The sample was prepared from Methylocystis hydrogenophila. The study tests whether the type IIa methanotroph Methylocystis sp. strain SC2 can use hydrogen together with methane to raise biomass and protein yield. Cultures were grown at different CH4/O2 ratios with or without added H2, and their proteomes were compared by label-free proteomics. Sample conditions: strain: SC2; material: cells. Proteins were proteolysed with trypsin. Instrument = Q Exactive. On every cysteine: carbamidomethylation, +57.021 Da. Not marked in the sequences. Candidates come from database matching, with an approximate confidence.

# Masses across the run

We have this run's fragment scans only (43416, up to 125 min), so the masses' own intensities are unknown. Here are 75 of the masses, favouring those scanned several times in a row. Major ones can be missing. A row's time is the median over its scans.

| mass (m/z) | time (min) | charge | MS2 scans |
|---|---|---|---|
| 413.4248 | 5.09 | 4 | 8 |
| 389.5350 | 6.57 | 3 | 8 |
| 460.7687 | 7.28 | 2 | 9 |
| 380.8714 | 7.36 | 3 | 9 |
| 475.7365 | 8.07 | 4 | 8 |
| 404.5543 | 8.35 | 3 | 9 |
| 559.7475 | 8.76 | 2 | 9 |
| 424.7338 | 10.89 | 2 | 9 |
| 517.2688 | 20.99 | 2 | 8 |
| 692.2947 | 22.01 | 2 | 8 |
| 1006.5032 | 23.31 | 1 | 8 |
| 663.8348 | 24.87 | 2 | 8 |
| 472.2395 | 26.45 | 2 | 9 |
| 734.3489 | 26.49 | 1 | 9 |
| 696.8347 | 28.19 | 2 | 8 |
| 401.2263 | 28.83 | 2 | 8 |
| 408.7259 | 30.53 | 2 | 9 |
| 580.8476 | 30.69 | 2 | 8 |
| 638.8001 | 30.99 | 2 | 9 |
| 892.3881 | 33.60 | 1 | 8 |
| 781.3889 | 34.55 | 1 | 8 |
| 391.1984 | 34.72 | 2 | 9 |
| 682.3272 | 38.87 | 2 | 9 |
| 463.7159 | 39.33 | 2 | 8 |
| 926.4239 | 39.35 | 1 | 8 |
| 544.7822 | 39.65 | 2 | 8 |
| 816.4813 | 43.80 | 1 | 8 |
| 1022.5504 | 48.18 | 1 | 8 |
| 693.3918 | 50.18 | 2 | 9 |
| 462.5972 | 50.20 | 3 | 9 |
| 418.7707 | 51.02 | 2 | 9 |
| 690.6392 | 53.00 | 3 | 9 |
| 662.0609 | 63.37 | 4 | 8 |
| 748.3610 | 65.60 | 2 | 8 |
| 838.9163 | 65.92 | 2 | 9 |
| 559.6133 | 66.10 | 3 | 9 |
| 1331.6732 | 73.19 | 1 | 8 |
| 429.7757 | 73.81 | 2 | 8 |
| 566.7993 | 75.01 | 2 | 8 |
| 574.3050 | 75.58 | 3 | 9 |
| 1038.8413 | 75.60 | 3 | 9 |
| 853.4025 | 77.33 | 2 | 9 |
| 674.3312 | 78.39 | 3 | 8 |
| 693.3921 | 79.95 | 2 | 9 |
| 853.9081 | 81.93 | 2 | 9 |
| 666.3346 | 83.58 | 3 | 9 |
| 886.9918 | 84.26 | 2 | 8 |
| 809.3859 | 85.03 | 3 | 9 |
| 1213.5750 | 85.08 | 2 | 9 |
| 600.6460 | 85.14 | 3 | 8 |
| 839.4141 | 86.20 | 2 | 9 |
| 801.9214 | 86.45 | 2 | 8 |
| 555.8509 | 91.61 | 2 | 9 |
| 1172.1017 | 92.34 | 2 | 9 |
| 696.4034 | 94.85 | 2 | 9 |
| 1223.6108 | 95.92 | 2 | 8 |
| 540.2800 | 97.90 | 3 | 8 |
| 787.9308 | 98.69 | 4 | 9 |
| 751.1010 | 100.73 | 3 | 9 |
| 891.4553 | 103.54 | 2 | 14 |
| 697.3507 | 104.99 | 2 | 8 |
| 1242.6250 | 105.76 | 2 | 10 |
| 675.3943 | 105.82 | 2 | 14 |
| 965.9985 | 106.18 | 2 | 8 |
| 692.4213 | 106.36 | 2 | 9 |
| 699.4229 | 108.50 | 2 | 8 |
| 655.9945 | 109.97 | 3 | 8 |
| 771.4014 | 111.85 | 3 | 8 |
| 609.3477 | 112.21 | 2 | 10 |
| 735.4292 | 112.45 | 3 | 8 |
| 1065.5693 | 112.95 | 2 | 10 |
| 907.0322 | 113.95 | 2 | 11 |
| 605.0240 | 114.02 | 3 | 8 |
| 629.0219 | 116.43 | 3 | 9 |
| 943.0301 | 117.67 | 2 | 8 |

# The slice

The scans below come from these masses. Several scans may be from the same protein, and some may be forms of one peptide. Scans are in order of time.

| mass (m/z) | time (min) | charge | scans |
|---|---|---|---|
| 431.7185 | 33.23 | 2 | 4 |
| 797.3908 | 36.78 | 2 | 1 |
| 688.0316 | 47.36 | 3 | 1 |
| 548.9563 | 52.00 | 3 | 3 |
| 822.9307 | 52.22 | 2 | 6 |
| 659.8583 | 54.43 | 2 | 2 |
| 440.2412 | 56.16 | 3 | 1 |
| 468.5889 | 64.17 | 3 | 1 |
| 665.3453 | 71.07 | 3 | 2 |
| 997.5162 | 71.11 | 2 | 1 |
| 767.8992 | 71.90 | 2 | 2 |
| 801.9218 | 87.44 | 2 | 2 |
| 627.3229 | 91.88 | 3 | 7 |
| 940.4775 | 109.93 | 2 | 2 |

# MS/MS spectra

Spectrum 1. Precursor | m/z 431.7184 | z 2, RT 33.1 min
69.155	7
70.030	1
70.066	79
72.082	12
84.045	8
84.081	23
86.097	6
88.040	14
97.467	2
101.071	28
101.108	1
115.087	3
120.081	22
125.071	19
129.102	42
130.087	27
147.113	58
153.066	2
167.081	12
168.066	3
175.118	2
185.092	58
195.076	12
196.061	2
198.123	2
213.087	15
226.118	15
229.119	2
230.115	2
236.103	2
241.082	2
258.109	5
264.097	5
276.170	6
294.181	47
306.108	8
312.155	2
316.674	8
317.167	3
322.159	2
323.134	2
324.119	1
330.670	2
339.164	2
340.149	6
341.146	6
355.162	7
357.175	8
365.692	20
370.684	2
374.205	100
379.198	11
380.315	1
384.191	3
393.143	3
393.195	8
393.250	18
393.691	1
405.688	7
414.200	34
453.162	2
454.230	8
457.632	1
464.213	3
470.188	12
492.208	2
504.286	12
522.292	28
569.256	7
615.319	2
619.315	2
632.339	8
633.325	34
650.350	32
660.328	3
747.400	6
Best hit: DPQEVFK
Reliability: near certain
Other possibilities: none close
Source protein: Phasin (F7D13_12305, A0ABX6EJ18, Methylocystis rosea)
Labelled peaks: 374.205 [y6^2+] | 70.066 [imm(P)] | 185.092 [a2] | 147.113 [y1] | 294.181 [y2] | 129.102 [y1-H2O] | 633.325 [y5-NH3] | 650.350 [y5] | 101.071 [imm(Q)] | 522.292 [y4] | 130.087 [y1-NH3] | 84.081 [imm(K-NH3)] | 120.081 [imm(F)] | 365.692 [y6-NH3^2+] | 393.250 [y3] | 213.087 [b2] | 226.118 [internal PQ] | 88.040 [a1] | 72.082 [imm(V)] | 470.188 [b4] | 195.076 [b2-H2O] | 504.286 [y4-H2O] | 316.674 [y5-H2O^2+] | 632.339 [y5-H2O] | 454.230 [internal PQEV] | 357.175 [internal QEV] | 84.045 [imm(E-H2O)] | 569.256 [b5] | 355.162 [internal PQE] | 341.146 [b3] | 276.170 [y2-H2O] | 747.400 [y6] | 258.109 [internal QE] | 317.167 [y5-NH3^2+] | 339.164 [internal QEV-H2O] | 323.134 [b3-H2O] | 229.119 [internal EV] | 230.115 [internal QE-CO] | 198.123 [internal PQ-CO] | 453.162 [b4-NH3] | 101.108 [imm(K)] | 324.119 [b3-NH3]

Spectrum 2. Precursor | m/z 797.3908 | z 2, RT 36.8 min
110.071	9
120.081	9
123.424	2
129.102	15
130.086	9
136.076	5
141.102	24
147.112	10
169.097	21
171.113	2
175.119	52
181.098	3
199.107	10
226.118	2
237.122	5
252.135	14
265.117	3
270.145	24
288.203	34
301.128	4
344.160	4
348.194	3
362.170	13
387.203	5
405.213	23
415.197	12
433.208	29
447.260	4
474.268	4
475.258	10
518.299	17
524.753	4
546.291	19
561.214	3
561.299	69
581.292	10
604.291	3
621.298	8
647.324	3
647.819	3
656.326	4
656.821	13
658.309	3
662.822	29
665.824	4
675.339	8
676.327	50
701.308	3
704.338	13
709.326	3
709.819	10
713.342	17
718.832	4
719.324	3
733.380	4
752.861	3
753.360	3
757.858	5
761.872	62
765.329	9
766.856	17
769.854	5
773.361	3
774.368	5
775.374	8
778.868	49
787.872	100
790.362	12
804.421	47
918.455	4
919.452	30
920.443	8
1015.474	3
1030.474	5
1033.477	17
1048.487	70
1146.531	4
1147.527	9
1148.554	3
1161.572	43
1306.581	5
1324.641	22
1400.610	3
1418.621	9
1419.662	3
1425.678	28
Best hit: APTYIEDKDSGELR
Reliability: near certain
Other possibilities: none close
Source protein: Large ribosomal subunit protein bL32 (rpmF, A0A3G8M0A1, Methylocystis rosea)
Labelled peaks: 1048.487 [y9] | 561.299 [y5] | 761.872 [y13^2+] | 175.119 [y1] | 676.327 [y6] | 804.421 [y7] | 1161.572 [y10] | 288.203 [y2] | 919.452 [y8] | 662.822 [y11^2+] | 433.208 [b4] | 1425.678 [y12] | 270.145 [b3] | 141.102 [a2] | 405.213 [a4] | 1324.641 [y11] | 169.097 [b2] | 546.291 [b5] | 1033.477 [b9] | 713.342 [y12^2+] | 518.299 [a5] | 252.135 [b3-H2O] | 704.338 [y12-H2O^2+] | 362.170 [internal PTY] | 790.362 [b7] | 415.197 [b4-H2O] | 581.292 [y10^2+] | 475.258 [internal PTYI] | 199.107 [internal PT] | 675.339 [b6] | 237.122 [internal TY-CO] | 136.076 [imm(Y)] | 1030.474 [y9-H2O] | 1306.581 [b12] | 474.268 [y4] | 524.753 [y9^2+] | 918.455 [b8] | 344.160 [internal PTY-H2O] | 753.360 [y13-NH3^2+] | 752.861 [y13-H2O^2+] | 719.324 [internal PTYIED] | 265.117 [internal TY] | 1419.662 [b13] | 658.309 [y6-H2O] | 1015.474 [b9-H2O] | 181.098 [internal PT-H2O] | 171.113 [internal PT-CO]

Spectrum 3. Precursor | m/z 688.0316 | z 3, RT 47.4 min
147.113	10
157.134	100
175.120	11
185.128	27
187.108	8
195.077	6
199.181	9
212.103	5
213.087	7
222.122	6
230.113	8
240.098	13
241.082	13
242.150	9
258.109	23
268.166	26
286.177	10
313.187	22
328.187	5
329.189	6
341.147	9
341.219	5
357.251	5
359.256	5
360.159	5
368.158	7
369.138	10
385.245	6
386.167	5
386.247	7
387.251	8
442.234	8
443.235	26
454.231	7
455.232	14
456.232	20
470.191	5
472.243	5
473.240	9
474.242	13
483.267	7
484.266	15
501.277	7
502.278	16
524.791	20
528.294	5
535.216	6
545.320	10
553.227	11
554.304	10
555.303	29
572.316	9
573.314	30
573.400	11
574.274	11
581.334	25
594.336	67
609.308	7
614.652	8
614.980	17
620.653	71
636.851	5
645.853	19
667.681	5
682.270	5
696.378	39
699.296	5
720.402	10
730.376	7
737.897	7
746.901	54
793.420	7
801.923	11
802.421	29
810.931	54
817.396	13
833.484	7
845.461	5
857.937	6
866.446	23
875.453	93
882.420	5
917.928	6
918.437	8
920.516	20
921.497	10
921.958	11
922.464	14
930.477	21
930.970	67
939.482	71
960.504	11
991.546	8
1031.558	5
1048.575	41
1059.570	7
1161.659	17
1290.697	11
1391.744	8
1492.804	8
Best hit: AIQEQTTELGASLQRSTTK
Reliability: near certain
Other possibilities: none close
Source protein: a variant or close relative of Phasin (F7D13_12305, A0ABX6EJ18, Methylocystis rosea)
Labelled peaks: 157.134 [a2] | 875.453 [y16^2+] | 939.482 [y17^2+] | 930.970 [y17-NH3^2+] | 810.931 [y15^2+] | 746.901 [y14^2+] | 1048.575 [y10] | 696.378 [y13^2+] | 802.421 [y15-NH3^2+] | 185.128 [b2] | 581.334 [y11^2+] | 866.446 [y16-H2O^2+] | 258.109 [internal QE] | 313.187 [b3] | 930.477 [y17-H2O^2+] | 920.516 [y8] | 524.791 [y10^2+] | 645.853 [y12^2+] | 1161.659 [y11] | 240.098 [internal QE-H2O] | 1290.697 [y12] | 801.923 [y15-H2O^2+] | 720.402 [y6] | 147.113 [y1] | 242.150 [internal IQ] | 1391.744 [y13] | 230.113 [internal QT] | 442.234 [b4] | 991.546 [y9] | 1492.804 [y14] | 833.484 [y7] | 737.897 [y14-H2O^2+] | 368.158 [internal QEQ-H2O] | 386.167 [internal QEQ] | 212.103 [internal QT-H2O] | 636.851 [y12-H2O^2+]

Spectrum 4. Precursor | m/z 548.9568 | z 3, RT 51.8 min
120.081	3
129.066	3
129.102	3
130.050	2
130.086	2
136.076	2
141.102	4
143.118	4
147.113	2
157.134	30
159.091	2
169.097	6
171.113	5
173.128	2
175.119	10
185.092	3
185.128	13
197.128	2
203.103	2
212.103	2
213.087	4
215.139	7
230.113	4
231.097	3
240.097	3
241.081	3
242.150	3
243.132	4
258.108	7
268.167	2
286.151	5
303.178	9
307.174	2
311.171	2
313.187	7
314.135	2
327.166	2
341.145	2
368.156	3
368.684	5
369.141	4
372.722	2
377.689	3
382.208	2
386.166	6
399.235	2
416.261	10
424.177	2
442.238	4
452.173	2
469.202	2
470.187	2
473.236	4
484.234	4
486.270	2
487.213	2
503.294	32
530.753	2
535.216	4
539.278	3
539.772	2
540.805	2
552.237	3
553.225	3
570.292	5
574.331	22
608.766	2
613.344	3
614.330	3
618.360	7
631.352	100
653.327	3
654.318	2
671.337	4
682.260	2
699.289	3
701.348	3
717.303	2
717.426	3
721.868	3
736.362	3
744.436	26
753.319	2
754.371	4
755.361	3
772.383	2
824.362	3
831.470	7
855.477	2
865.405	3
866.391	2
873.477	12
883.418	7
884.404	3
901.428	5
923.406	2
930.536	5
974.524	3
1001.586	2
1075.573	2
Best hit: AIQEQTTELGASIQR
Reliability: toss-up
Other possibilities: AIQEQTTELGASLQR (toss-up)
These differ only by I and L, which have the same mass.
Source protein: Phasin (F7D13_12305, A0ABX6EJ18, Methylocystis rosea)
Labelled peaks, assuming the first: 631.352 [y6] | 503.294 [y4] | 157.134 [a2] | 744.436 [y7] | 574.331 [y5] | 185.128 [b2] | 873.477 [y8] | 175.119 [y1] | 416.261 [y3] | 303.178 [y2] | 215.139 [internal EL-CO] | 313.187 [b3] | 258.108 [internal QE] | 883.418 [b8-H2O] | 386.166 [internal QEQ] | 901.428 [b8] | 171.113 [internal LG] | 286.151 [y2-NH3] | 570.292 [b5] | 213.087 [internal TE-H2O] | 243.132 [internal EL] | 754.371 [b7-H2O] | 671.337 [b6] | 230.113 [internal QT] | 143.118 [internal LG-CO] | 613.344 [y6-H2O] | 614.330 [y6-NH3] | 884.404 [b8-NH3] | 242.150 [internal IQ] | 974.524 [y9] | 129.066 [internal GA] | 185.092 [internal TT-H2O] | 231.097 [internal TE] | 721.868 [y13-H2O^2+] | 240.097 [internal QE-H2O] | 653.327 [b6-H2O] | 368.156 [internal QEQ-H2O] | 755.361 [b7-NH3] | 1075.573 [y10] | 307.174 [y6-H2O^2+] | 372.722 [y7^2+] | 487.213 [internal QEQT] | 772.383 [b7] | 212.103 [internal QT-H2O] | 855.477 [y8-H2O] | 203.103 [internal TT] | 486.270 [y4-NH3] | 399.235 [y3-NH3]

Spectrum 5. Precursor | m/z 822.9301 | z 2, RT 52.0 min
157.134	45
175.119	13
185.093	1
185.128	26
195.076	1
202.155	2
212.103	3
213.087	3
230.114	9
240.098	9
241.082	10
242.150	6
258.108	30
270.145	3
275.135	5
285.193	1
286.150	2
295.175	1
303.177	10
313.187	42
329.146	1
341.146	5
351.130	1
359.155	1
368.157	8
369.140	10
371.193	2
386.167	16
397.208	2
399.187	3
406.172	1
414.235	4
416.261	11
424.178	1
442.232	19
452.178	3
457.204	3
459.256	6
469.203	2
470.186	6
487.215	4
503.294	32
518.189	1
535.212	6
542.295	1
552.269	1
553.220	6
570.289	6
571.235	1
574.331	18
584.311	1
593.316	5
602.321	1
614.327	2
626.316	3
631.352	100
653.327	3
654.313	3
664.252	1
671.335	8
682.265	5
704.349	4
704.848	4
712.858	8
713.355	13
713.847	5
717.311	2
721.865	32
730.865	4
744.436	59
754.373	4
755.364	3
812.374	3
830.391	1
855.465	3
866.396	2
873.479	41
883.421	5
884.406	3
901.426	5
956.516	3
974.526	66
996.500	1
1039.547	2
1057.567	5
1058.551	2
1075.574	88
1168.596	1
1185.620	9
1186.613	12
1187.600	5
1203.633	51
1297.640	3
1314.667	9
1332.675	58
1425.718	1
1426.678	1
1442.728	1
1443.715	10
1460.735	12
Best hit: AIQEQTTELGASIQR
Reliability: toss-up
Other possibilities: AIQEQTTELGASLQR (toss-up)
These differ only by I and L, which have the same mass.
Source protein: Phasin (F7D13_12305, A0ABX6EJ18, Methylocystis rosea)
Labelled peaks, assuming the first: 631.352 [y6] | 1075.574 [y10] | 974.526 [y9] | 744.436 [y7] | 1332.675 [y12] | 1203.633 [y11] | 157.134 [a2] | 313.187 [b3] | 873.479 [y8] | 503.294 [y4] | 721.865 [y13-H2O^2+] | 258.108 [internal QE] | 185.128 [b2] | 442.232 [b4] | 574.331 [y5] | 386.167 [internal QEQ] | 175.119 [y1] | 1460.735 [y13] | 1186.613 [y11-NH3] | 416.261 [y3] | 303.177 [y2] | 1443.715 [y13-NH3] | 1314.667 [y12-H2O] | 230.114 [internal QT] | 240.098 [internal QE-H2O] | 1185.620 [y11-H2O] | 368.157 [internal QEQ-H2O] | 671.335 [b6] | 242.150 [internal IQ] | 570.289 [b5] | 341.146 [internal EQT-H2O] | 883.421 [b8-H2O] | 1057.567 [y10-H2O] | 593.316 [y11-H2O^2+] | 901.426 [b8] | 414.235 [a4] | 730.865 [y13^2+] | 487.215 [internal QEQT] | 754.373 [b7-H2O] | 212.103 [internal QT-H2O] | 855.465 [y8-H2O] | 884.406 [b8-NH3] | 653.327 [b6-H2O] | 956.516 [y9-H2O] | 755.364 [b7-NH3] | 654.313 [b6-NH3] | 1058.551 [y10-NH3] | 286.150 [y2-NH3] | 371.193 [internal IQE] | 614.327 [y6-NH3] | 359.155 [internal EQT] | 285.193 [a3] | 1442.728 [y13-H2O] | 996.500 [b9-H2O] | 542.295 [a5] | 602.321 [y11^2+] | 295.175 [b3-H2O]

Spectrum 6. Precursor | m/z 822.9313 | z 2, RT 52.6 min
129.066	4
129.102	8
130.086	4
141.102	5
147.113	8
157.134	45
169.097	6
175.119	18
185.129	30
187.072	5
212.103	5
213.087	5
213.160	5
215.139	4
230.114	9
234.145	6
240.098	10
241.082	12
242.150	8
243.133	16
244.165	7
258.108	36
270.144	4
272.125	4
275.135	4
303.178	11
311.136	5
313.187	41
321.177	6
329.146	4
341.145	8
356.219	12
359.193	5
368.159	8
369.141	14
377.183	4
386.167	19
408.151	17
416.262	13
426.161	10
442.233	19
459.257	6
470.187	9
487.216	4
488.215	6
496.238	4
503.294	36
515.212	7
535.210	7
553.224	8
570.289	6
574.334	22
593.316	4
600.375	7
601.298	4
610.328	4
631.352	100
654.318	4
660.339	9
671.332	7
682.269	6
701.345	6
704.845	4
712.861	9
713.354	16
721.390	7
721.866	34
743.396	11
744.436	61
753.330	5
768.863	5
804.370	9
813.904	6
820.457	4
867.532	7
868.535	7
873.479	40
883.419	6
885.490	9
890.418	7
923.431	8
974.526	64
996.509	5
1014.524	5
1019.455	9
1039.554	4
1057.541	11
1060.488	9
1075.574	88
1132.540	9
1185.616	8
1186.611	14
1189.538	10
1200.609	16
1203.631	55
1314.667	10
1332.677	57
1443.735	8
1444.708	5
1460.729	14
Best hit: AIQEQTTELGASIQR
Reliability: toss-up
Other possibilities: AIQEQTTELGASLQR (toss-up)
These differ only by I and L, which have the same mass.
Source protein: Phasin (F7D13_12305, A0ABX6EJ18, Methylocystis rosea)
Labelled peaks, assuming the first: 631.352 [y6] | 1075.574 [y10] | 974.526 [y9] | 744.436 [y7] | 1332.677 [y12] | 1203.631 [y11] | 157.134 [a2] | 313.187 [b3] | 873.479 [y8] | 503.294 [y4] | 258.108 [internal QE] | 721.866 [y13-H2O^2+] | 185.129 [b2] | 574.334 [y5] | 442.233 [b4] | 386.167 [internal QEQ] | 175.119 [y1] | 243.133 [internal EL] | 1186.611 [y11-NH3] | 1460.729 [y13] | 416.262 [y3] | 303.178 [y2] | 240.098 [internal QE-H2O] | 1314.667 [y12-H2O] | 230.114 [internal QT] | 242.150 [internal IQ] | 1185.616 [y11-H2O] | 368.159 [internal QEQ-H2O] | 671.332 [b6] | 883.419 [b8-H2O] | 570.289 [b5] | 212.103 [internal QT-H2O] | 996.509 [b9-H2O] | 593.316 [y11-H2O^2+] | 215.139 [internal EL-CO] | 487.216 [internal QEQT] | 129.066 [internal GA]

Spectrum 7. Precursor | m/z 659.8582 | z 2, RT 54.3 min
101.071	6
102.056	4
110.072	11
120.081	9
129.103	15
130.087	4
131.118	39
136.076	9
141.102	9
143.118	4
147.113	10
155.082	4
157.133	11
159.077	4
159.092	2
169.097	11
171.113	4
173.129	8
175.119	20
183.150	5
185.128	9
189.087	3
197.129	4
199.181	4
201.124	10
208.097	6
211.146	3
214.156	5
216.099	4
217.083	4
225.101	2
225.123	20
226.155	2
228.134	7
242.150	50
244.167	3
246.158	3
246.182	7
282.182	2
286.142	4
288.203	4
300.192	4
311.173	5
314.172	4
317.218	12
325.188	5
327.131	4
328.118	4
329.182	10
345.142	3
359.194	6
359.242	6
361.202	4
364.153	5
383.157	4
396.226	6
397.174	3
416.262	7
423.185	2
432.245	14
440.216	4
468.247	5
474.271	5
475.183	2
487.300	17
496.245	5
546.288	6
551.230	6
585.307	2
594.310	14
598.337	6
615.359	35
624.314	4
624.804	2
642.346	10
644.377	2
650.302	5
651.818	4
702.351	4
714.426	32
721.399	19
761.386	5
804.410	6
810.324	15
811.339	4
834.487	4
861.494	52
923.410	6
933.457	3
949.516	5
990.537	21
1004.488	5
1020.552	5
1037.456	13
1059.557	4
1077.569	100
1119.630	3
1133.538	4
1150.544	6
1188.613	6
Best hit: LQSEFVQAQLR
Reliability: near certain
Other possibilities: none close
Source protein: Phasin (F7D13_12305, A0ABX6EJ18, Methylocystis rosea)
Labelled peaks: 1077.569 [y9] | 861.494 [y7] | 242.150 [b2] | 615.359 [y5] | 714.426 [y6] | 990.537 [y8] | 175.119 [y1] | 225.123 [b2-NH3] | 487.300 [y4] | 594.310 [y10-H2O^2+] | 329.182 [b3] | 120.081 [imm(F)] | 228.134 [internal VQ] | 416.262 [y3] | 101.071 [imm(Q)] | 598.337 [y5-NH3] | 364.153 [internal SEF] | 214.156 [a2] | 311.173 [b3-H2O] | 216.099 [internal QS] | 1059.557 [y9-H2O] | 102.056 [imm(E)] | 440.216 [b4-H2O] | 217.083 [internal SE] | 327.131 [internal QSE-H2O] | 288.203 [y2] | 345.142 [internal QSE] | 189.087 [internal SE-CO]

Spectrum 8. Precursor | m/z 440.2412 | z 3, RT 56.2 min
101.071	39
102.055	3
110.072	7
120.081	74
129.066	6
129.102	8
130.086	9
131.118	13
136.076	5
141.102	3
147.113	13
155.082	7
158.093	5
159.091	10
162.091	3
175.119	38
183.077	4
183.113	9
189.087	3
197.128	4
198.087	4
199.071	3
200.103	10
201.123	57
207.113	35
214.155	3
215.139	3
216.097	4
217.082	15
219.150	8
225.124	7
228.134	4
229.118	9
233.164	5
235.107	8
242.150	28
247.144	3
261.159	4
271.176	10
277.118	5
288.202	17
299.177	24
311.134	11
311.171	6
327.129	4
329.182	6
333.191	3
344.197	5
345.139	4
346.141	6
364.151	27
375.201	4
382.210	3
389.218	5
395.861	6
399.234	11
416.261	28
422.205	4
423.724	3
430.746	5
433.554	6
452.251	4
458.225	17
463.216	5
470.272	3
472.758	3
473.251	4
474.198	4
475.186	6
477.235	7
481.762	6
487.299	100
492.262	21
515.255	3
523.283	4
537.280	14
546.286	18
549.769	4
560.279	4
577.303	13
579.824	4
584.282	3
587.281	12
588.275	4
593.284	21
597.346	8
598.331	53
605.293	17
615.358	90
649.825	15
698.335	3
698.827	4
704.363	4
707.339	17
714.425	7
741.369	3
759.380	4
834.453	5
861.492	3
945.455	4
Same neutral mass as scan 7, in a different charge state, but 2 min later. Shared peaks include scan 7's b3, y1, y2, y3, y4, y5, y6 and y7.
Best hit: LQSEFVQAQLR
Reliability: near certain
Other possibilities: none close
Source protein: Phasin (F7D13_12305, A0ABX6EJ18, Methylocystis rosea)
Labelled peaks: 487.299 [y4] | 615.358 [y5] | 120.081 [imm(F)] | 598.331 [y5-NH3] | 101.071 [imm(Q)] | 175.119 [y1] | 416.261 [y3] | 242.150 [b2] | 364.151 [internal SEF] | 605.293 [b5] | 458.225 [b4] | 288.202 [y2] | 217.082 [internal SE] | 587.281 [b5-H2O] | 399.234 [y3-NH3] | 271.176 [y2-NH3] | 200.103 [internal QA] | 219.150 [internal FV-CO] | 225.124 [b2-NH3] | 714.425 [y6] | 311.171 [b3-H2O] | 346.141 [internal SEF-H2O] | 329.182 [b3] | 158.093 [y1-NH3] | 463.216 [internal SEFV] | 277.118 [internal EF] | 345.139 [internal QSE] | 198.087 [internal QS-H2O] | 216.097 [internal QS] | 327.129 [internal QSE-H2O] | 228.134 [internal VQ] | 704.363 [b6] | 375.201 [internal FVQ] | 861.492 [y7] | 214.155 [a2] | 102.055 [imm(E)] | 247.144 [internal FV] | 199.071 [internal SE-H2O] | 189.087 [internal SE-CO] | 470.272 [y4-NH3]

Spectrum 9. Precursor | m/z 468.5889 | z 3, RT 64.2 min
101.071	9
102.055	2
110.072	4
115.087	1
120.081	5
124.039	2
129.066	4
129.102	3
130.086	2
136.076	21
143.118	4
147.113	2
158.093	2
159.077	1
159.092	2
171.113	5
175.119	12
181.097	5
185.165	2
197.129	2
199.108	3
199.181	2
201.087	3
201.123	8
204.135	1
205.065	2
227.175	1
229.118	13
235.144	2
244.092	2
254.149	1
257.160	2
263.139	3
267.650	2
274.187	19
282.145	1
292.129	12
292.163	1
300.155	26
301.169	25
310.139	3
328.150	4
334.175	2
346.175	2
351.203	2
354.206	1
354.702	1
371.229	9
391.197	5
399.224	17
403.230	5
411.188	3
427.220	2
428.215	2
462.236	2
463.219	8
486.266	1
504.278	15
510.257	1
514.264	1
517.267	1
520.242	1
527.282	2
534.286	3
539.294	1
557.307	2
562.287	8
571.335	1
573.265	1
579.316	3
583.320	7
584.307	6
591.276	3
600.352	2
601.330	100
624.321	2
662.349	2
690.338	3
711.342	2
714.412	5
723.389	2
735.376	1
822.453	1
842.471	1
Best hit: VEAVYQIPTEVR
Reliability: near certain
Other possibilities: none close
Source protein: Phasin (F7D13_12305, A0ABX6EJ18, Methylocystis rosea)
Labelled peaks: 601.330 [y5] | 300.155 [b3] | 301.169 [y5^2+] | 136.076 [imm(Y)] | 274.187 [y2] | 399.224 [b4] | 504.278 [y4] | 229.118 [b2] | 175.119 [y1] | 292.129 [internal YQ] | 101.071 [imm(Q)] | 371.229 [a4] | 463.219 [internal EAVY] | 562.287 [b5] | 201.123 [a2] | 583.320 [y5-H2O] | 584.307 [y5-NH3] | 714.412 [y6] | 403.230 [y3] | 391.197 [internal VYQ] | 171.113 [internal AV] | 181.097 [internal PT-H2O] | 143.118 [internal AV-CO] | 328.150 [internal PTE] | 263.139 [internal VY] | 310.139 [internal PTE-H2O] | 201.087 [internal EA] | 199.108 [internal PT] | 579.316 [y10-H2O^2+] | 462.236 [internal AVYQ] | 158.093 [y1-NH3] | 102.055 [imm(E)] | 427.220 [internal PTEV] | 235.144 [internal VY-CO] | 257.160 [y2-NH3] | 334.175 [internal AVY] | 486.266 [y4-H2O] | 292.163 [y5-H2O^2+] | 842.471 [y7] | 282.145 [b3-H2O]

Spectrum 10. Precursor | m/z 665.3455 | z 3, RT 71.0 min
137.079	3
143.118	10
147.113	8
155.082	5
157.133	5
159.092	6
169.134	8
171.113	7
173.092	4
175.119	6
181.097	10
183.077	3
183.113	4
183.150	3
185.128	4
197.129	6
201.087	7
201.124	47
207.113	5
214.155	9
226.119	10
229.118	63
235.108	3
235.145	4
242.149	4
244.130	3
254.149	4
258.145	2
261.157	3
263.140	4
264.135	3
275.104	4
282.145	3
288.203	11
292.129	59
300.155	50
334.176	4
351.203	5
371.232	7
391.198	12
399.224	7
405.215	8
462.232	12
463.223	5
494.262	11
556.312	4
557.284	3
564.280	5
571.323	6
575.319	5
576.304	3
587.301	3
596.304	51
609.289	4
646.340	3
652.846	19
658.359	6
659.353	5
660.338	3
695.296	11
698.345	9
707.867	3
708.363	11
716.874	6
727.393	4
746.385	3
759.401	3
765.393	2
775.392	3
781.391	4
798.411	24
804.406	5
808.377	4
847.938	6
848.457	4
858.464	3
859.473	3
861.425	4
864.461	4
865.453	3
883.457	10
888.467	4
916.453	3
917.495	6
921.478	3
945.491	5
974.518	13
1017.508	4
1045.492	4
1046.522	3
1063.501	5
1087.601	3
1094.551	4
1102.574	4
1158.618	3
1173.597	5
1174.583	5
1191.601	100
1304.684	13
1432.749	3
Against scan 9, this peptide measures about 590.27 Da heavier. Shared peaks include scan 9's b2, b3 and b4. Shifted by that mass, divided by the ion's charge: scan 9's y1 to 765.393 (y6 here), y2 to 864.461 (y7 here), y4 to 1094.551 (y9 here), y5 to 1191.601 (y10 here), y5^2+ to 596.304 (y10^2+ here).
Best hit: VEAVYQIPTEVRDFAEK
Reliability: near certain
Other possibilities: none close
Source protein: Phasin (F7D13_12305, A0ABX6EJ18, Methylocystis rosea)
Labelled peaks: 1191.601 [y10] | 229.118 [b2] | 292.129 [internal YQ] | 596.304 [y10^2+] | 300.155 [b3] | 201.124 [a2] | 798.411 [y13^2+] | 652.846 [y11^2+] | 1304.684 [y11] | 391.198 [internal VYQ] | 462.232 [internal AVYQ] | 494.262 [y4] | 708.363 [y12-NH3^2+] | 143.118 [internal AV-CO] | 883.457 [y15^2+] | 698.345 [internal PTEVRD] | 214.155 [internal QI-CO] | 147.113 [y1] | 405.215 [internal YQI] | 201.087 [internal EA] | 371.232 [a4] | 171.113 [internal AV] | 399.224 [b4] | 716.874 [y12^2+] | 847.938 [y14^2+] | 1174.583 [y10-NH3] | 1173.597 [y10-H2O] | 242.149 [internal QI] | 864.461 [y7] | 334.176 [internal AVY] | 609.289 [y5] | 173.092 [internal EA-CO] | 235.145 [internal VY-CO] | 1094.551 [y9] | 263.140 [internal VY] | 1432.749 [y12] | 183.077 [internal EA-H2O] | 282.145 [b3-H2O] | 707.867 [y12-H2O^2+] | 264.135 [internal YQ-CO] | 587.301 [y10-H2O^2+] | 765.393 [y6] | 258.145 [y2-H2O]

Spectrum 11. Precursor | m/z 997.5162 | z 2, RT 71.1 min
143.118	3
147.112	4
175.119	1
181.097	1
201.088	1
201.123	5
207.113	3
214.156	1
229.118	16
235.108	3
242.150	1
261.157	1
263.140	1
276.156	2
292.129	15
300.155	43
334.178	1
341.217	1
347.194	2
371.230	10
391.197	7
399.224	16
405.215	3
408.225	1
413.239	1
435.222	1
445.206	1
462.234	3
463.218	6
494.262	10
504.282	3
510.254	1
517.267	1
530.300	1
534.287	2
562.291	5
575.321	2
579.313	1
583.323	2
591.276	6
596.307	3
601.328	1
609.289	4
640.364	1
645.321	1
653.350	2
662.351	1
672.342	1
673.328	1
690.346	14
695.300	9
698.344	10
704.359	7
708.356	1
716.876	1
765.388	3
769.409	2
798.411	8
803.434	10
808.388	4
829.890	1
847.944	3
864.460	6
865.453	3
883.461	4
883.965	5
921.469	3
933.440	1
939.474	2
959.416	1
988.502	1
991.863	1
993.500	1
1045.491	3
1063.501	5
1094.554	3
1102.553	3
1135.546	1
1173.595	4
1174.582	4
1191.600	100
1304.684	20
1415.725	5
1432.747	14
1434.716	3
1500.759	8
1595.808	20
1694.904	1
Same neutral mass as scan 10, at another charge and at about the same time. The peaks in common include that scan's y10, y10^2+, y11, y12, y12^2+, y13^2+, y14^2+ and y15^2+.
Best hit: VEAVYQIPTEVRDFAEK
Reliability: near certain
Other possibilities: none close
Source protein: Phasin (F7D13_12305, A0ABX6EJ18, Methylocystis rosea)
Labelled peaks: 1191.600 [y10] | 300.155 [b3] | 1304.684 [y11] | 1595.808 [y13] | 229.118 [b2] | 399.224 [b4] | 292.129 [internal YQ] | 690.346 [b6] | 1432.747 [y12] | 371.230 [a4] | 803.434 [b7] | 698.344 [internal PTEVRD] | 494.262 [y4] | 798.411 [y13^2+] | 1500.759 [b13] | 391.197 [internal VYQ] | 463.218 [internal EAVY] | 864.460 [y7] | 591.276 [y5-H2O] | 562.291 [b5] | 1415.725 [y12-NH3] | 883.965 [y15^2+ 13C] | 201.123 [a2] | 1174.582 [y10-NH3] | 1173.595 [y10-H2O] | 883.461 [y15^2+] | 609.289 [y5] | 147.112 [y1] | 462.234 [internal AVYQ] | 504.282 [internal VYQI] | 1094.554 [y9] | 405.215 [internal YQI] | 765.388 [y6] | 847.944 [y14^2+] | 596.307 [y10^2+] | 347.194 [y3] | 939.474 [y16-NH3^2+] | 276.156 [y2] | 583.323 [internal PTEVR] | 673.328 [b6-NH3] | 201.088 [internal EA] | 672.342 [b6-H2O] | 993.500 [y8] | 242.150 [internal QI] | 263.140 [internal VY] | 716.876 [y12^2+] | 662.351 [a6] | 988.502 [p-H2O^2+] | 708.356 [y12-NH3^2+] | 214.156 [internal QI-CO] | 334.178 [internal AVY]

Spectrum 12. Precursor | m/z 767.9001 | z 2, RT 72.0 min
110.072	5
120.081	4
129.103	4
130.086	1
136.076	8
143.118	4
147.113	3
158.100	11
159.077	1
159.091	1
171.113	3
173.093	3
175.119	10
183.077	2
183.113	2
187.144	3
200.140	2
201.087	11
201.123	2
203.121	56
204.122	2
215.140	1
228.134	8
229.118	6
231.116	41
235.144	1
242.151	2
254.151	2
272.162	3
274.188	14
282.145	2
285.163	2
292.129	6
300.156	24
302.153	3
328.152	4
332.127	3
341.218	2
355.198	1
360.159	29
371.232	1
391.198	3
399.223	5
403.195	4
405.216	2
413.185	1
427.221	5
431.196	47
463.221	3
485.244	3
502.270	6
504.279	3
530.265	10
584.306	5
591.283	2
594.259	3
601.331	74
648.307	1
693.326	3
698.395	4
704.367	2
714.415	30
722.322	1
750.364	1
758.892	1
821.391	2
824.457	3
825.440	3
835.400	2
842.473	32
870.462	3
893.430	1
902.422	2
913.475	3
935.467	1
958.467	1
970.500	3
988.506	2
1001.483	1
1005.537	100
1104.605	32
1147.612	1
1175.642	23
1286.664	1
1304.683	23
Compared with scan 9, this peptide measures about 131.04 Da heavier. Shared peaks include that scan's y1, y2, y4, y5, y6 and y7. Shifted by that mass: that scan's b2 to 360.159 (b3 here), b3 to 431.196 (b4 here), b4 to 530.265 (b5 here), b5 to 693.326 (b6 here).
Best hit: MVEAVYQIPTEVR
Reliability: near certain
Other possibilities: none close
Source protein: Phasin (F7D13_12305, A0ABX6EJ18, Methylocystis rosea)
Labelled peaks: 1005.537 [y8] | 601.331 [y5] | 203.121 [a2] | 431.196 [b4] | 231.116 [b2] | 1104.605 [y9] | 842.473 [y7] | 714.415 [y6] | 360.159 [b3] | 300.156 [internal VEA] | 1175.642 [y10] | 1304.683 [y11] | 274.188 [y2] | 201.087 [internal EA] | 530.265 [b5] | 175.119 [y1] | 136.076 [imm(Y)] | 229.118 [internal VE] | 292.129 [internal YQ] | 502.270 [a5] | 399.223 [internal VEAV] | 584.306 [y5-NH3] | 427.221 [internal PTEV] | 143.118 [internal AV-CO] | 328.152 [internal PTE] | 171.113 [internal AV] | 825.440 [y7-NH3] | 693.326 [b6] | 824.457 [y7-H2O] | 504.279 [y4] | 463.221 [internal EAVY] | 173.093 [internal EA-CO] | 391.198 [internal VYQ] | 201.123 [internal VE-CO] | 821.391 [b7] | 988.506 [y8-NH3] | 183.077 [internal EA-H2O] | 242.151 [internal QI] | 405.216 [internal YQI] | 282.145 [internal VEA-H2O] | 758.892 [p-H2O^2+] | 413.185 [b4-H2O] | 1286.664 [y11-H2O]

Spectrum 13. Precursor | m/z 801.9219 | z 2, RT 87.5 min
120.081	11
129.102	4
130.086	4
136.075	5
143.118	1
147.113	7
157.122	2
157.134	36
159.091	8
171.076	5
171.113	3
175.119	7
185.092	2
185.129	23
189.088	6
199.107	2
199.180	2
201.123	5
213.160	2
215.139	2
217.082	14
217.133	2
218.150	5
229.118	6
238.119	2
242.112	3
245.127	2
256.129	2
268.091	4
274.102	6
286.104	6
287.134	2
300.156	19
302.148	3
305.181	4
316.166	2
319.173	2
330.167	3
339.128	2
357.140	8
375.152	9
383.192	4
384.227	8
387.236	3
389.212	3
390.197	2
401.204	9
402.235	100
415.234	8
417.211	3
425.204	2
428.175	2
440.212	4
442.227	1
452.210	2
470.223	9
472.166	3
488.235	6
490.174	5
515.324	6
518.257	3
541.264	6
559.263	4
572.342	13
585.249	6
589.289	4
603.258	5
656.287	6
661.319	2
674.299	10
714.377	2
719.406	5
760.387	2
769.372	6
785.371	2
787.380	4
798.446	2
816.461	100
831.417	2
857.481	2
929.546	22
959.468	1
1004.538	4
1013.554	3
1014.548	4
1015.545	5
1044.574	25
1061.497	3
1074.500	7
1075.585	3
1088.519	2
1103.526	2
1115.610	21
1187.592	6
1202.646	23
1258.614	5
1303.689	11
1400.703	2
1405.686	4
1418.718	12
Best hit: ALDTSADIPFGLPSAK
Reliability: near certain
Other possibilities: none close
Source protein: Phasin (F7D13_12305, A0ABX6EJ18, Methylocystis rosea)
Labelled peaks: 402.235 [y4] | 816.461 [y8] | 157.134 [a2] | 1044.574 [y10] | 185.129 [b2] | 1202.646 [y12] | 929.546 [y9] | 1115.610 [y11] | 300.156 [b3] | 217.082 [internal DT] | 572.342 [y6] | 1418.718 [y14] | 120.081 [imm(F)] | 1303.689 [y13] | 674.299 [b7] | 401.204 [b4] | 470.223 [b5-H2O] | 375.152 [internal DTSA] | 384.227 [y4-H2O] | 415.234 [internal IPFG] | 147.113 [y1] | 488.235 [b5] | 189.088 [internal TS] | 656.287 [b7-H2O] | 515.324 [y5] | 229.118 [internal LD] | 274.102 [internal SAD] | 541.264 [b6-H2O] | 769.372 [b8-H2O] | 171.076 [internal TS-H2O] | 218.150 [y2] | 719.406 [y7] | 201.123 [y2-NH3] | 787.380 [b8] | 129.102 [y1-H2O] | 383.192 [b4-H2O] | 130.086 [y1-NH3] | 305.181 [y3] | 302.148 [internal PFG] | 171.113 [internal GL] | 330.167 [internal LDT] | 256.129 [internal PSA] | 238.119 [internal PSA-H2O] | 1400.703 [y14-H2O] | 185.092 [internal PS] | 1088.519 [b11] | 217.133 [internal PF-CO] | 245.127 [internal PF] | 798.446 [y8-H2O] | 143.118 [internal GL-CO]

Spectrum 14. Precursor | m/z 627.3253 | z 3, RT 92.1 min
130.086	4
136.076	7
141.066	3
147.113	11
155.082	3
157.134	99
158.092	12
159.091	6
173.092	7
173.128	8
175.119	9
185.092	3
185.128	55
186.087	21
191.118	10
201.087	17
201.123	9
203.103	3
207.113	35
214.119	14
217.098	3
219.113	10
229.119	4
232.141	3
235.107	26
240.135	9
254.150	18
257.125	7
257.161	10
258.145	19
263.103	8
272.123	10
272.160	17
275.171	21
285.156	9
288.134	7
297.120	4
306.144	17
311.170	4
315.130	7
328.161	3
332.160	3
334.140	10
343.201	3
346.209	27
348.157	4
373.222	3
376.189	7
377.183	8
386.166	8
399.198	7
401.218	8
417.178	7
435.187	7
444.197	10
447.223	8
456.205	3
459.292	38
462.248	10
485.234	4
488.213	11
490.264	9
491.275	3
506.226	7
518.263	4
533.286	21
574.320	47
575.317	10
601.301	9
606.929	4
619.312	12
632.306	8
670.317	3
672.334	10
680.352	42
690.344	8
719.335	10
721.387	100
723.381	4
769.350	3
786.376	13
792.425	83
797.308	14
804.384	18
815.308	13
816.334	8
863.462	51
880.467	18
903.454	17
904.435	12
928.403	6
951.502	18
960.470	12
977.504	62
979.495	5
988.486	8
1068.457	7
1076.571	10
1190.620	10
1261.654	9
Best hit: ALSFAEANVNAAFDLAQK
Reliability: near certain
Other possibilities: none close
Source protein: Phasin (F7D13_12305, A0ABX6EJ18, Methylocystis rosea)
Labelled peaks: 721.387 [y6] | 157.134 [a2] | 792.425 [y7] | 977.504 [y9] | 185.128 [b2] | 863.462 [y8] | 574.320 [y5] | 459.292 [y4] | 207.113 [internal SF-CO] | 346.209 [y3] | 235.107 [internal SF] | 186.087 [internal AN] | 275.171 [y2] | 258.145 [y2-NH3] | 804.384 [b8] | 254.150 [b3-H2O] | 903.454 [b9] | 201.087 [internal AE] | 272.160 [b3] | 306.144 [internal SFA] | 214.119 [internal NV] | 786.376 [b8-H2O] | 619.312 [b6] | 158.092 [internal AN-CO] | 960.470 [y9-NH3] | 147.113 [y1] | 257.161 [y2-H2O] | 1076.571 [y10] | 1190.620 [y11] | 334.140 [internal AFD] | 191.118 [internal FA-CO] | 219.113 [internal FA] | 672.334 [b7-H2O] | 272.123 [internal AEA] | 601.301 [b6-H2O] | 490.264 [b5] | 201.123 [internal LS] | 285.156 [internal ANV] | 1261.654 [y12] | 401.218 [b4-H2O] | 690.344 [b7] | 447.223 [internal AFDL] | 263.103 [internal FD] | 386.166 [internal AEAN] | 173.128 [internal LS-CO] | 435.187 [internal SFAE] | 399.198 [internal ANVN] | 376.189 [internal FDL] | 315.130 [internal EAN] | 173.092 [internal AE-CO] | 288.134 [internal SFA-H2O] | 257.125 [internal NAA] | 130.086 [y1-NH3] | 229.119 [internal DL] | 297.120 [internal EAN-H2O] | 348.157 [internal FAE] | 328.161 [internal NVN] | 217.098 [internal SF-H2O]

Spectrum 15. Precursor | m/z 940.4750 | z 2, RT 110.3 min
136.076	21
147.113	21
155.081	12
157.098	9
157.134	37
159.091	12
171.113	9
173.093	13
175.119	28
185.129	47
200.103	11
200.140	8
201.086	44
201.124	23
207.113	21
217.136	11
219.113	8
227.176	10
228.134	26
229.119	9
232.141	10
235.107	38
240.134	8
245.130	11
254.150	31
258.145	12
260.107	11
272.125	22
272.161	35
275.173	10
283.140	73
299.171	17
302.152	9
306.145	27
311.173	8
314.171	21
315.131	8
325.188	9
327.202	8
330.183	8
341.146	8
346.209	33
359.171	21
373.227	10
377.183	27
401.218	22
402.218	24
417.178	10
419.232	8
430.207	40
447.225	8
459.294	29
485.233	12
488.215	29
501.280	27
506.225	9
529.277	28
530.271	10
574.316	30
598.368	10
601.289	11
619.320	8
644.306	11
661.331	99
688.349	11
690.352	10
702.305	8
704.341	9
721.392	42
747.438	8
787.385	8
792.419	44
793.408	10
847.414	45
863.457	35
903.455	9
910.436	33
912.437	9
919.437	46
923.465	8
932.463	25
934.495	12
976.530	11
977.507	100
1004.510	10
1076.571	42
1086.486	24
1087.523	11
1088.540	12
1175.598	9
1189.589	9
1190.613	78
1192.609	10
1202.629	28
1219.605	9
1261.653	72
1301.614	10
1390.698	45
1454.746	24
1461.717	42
Same neutral mass as scan 14, in a different charge state, but 18 min later. Shared peaks include that scan's y5, y6, y7, y8, y9, y10, y11 and y12.
Best hit: ALSFAEANVNAAFDLAQK
Reliability: very likely
Other possibilities: none close
Source protein: Phasin (F7D13_12305, A0ABX6EJ18, Methylocystis rosea)
Labelled peaks: 977.507 [y9] | 1190.613 [y11] | 1261.653 [y12] | 185.129 [b2] | 1390.698 [y13] | 792.419 [y7] | 721.392 [y6] | 1461.717 [y14] | 1076.571 [y10] | 157.134 [a2] | 863.457 [y8] | 272.161 [b3] | 346.209 [y3] | 254.150 [b3-H2O] | 574.316 [y5] | 459.294 [y4] | 306.145 [internal SFA] | 272.125 [internal AEA] | 401.218 [b4-H2O] | 147.113 [y1] | 1088.540 [b11] | 258.145 [y2-NH3] | 601.289 [b6-H2O] | 275.173 [y2] | 530.271 [y10-NH3^2+] | 690.352 [b7] | 903.455 [b9] | 447.225 [internal AFDL] | 315.131 [internal EAN] | 619.320 [b6] | 419.232 [b4]

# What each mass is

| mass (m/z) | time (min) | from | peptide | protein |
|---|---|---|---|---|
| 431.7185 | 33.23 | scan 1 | DPQEVFK | Phasin (A0ABX6EJ18) |
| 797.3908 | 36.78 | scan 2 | APTYIEDKDSGELR | rpmF |
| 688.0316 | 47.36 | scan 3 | AIQEQTTELGASLQRSTTK | a variant or close relative of Phasin (A0ABX6EJ18) |
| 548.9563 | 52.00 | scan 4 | AIQEQTTELGASIQR (I or L uncertain) | Phasin (A0ABX6EJ18) |
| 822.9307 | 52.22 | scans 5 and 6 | AIQEQTTELGASIQR (I or L uncertain) | Phasin (A0ABX6EJ18) |
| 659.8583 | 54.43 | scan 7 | LQSEFVQAQLR | Phasin (A0ABX6EJ18) |
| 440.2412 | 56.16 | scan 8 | LQSEFVQAQLR | Phasin (A0ABX6EJ18) |
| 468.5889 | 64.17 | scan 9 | VEAVYQIPTEVR | Phasin (A0ABX6EJ18) |
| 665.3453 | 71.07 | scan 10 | VEAVYQIPTEVRDFAEK | Phasin (A0ABX6EJ18) |
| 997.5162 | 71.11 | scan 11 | VEAVYQIPTEVRDFAEK | Phasin (A0ABX6EJ18) |
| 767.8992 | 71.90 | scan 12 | MVEAVYQIPTEVR | Phasin (A0ABX6EJ18) |
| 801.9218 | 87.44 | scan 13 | ALDTSADIPFGLPSAK | Phasin (A0ABX6EJ18) |
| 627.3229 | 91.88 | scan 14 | ALSFAEANVNAAFDLAQK | Phasin (A0ABX6EJ18) |
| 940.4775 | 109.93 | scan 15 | ALSFAEANVNAAFDLAQK | Phasin (A0ABX6EJ18) |

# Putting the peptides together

- Scans 1, 3, 4, 5, 6, 7, 8, 9, 10, 11, 12, 13, 14 and 15: 9 peptides of Phasin (F7D13_12305, A0ABX6EJ18, Methylocystis rosea) or of its close relatives.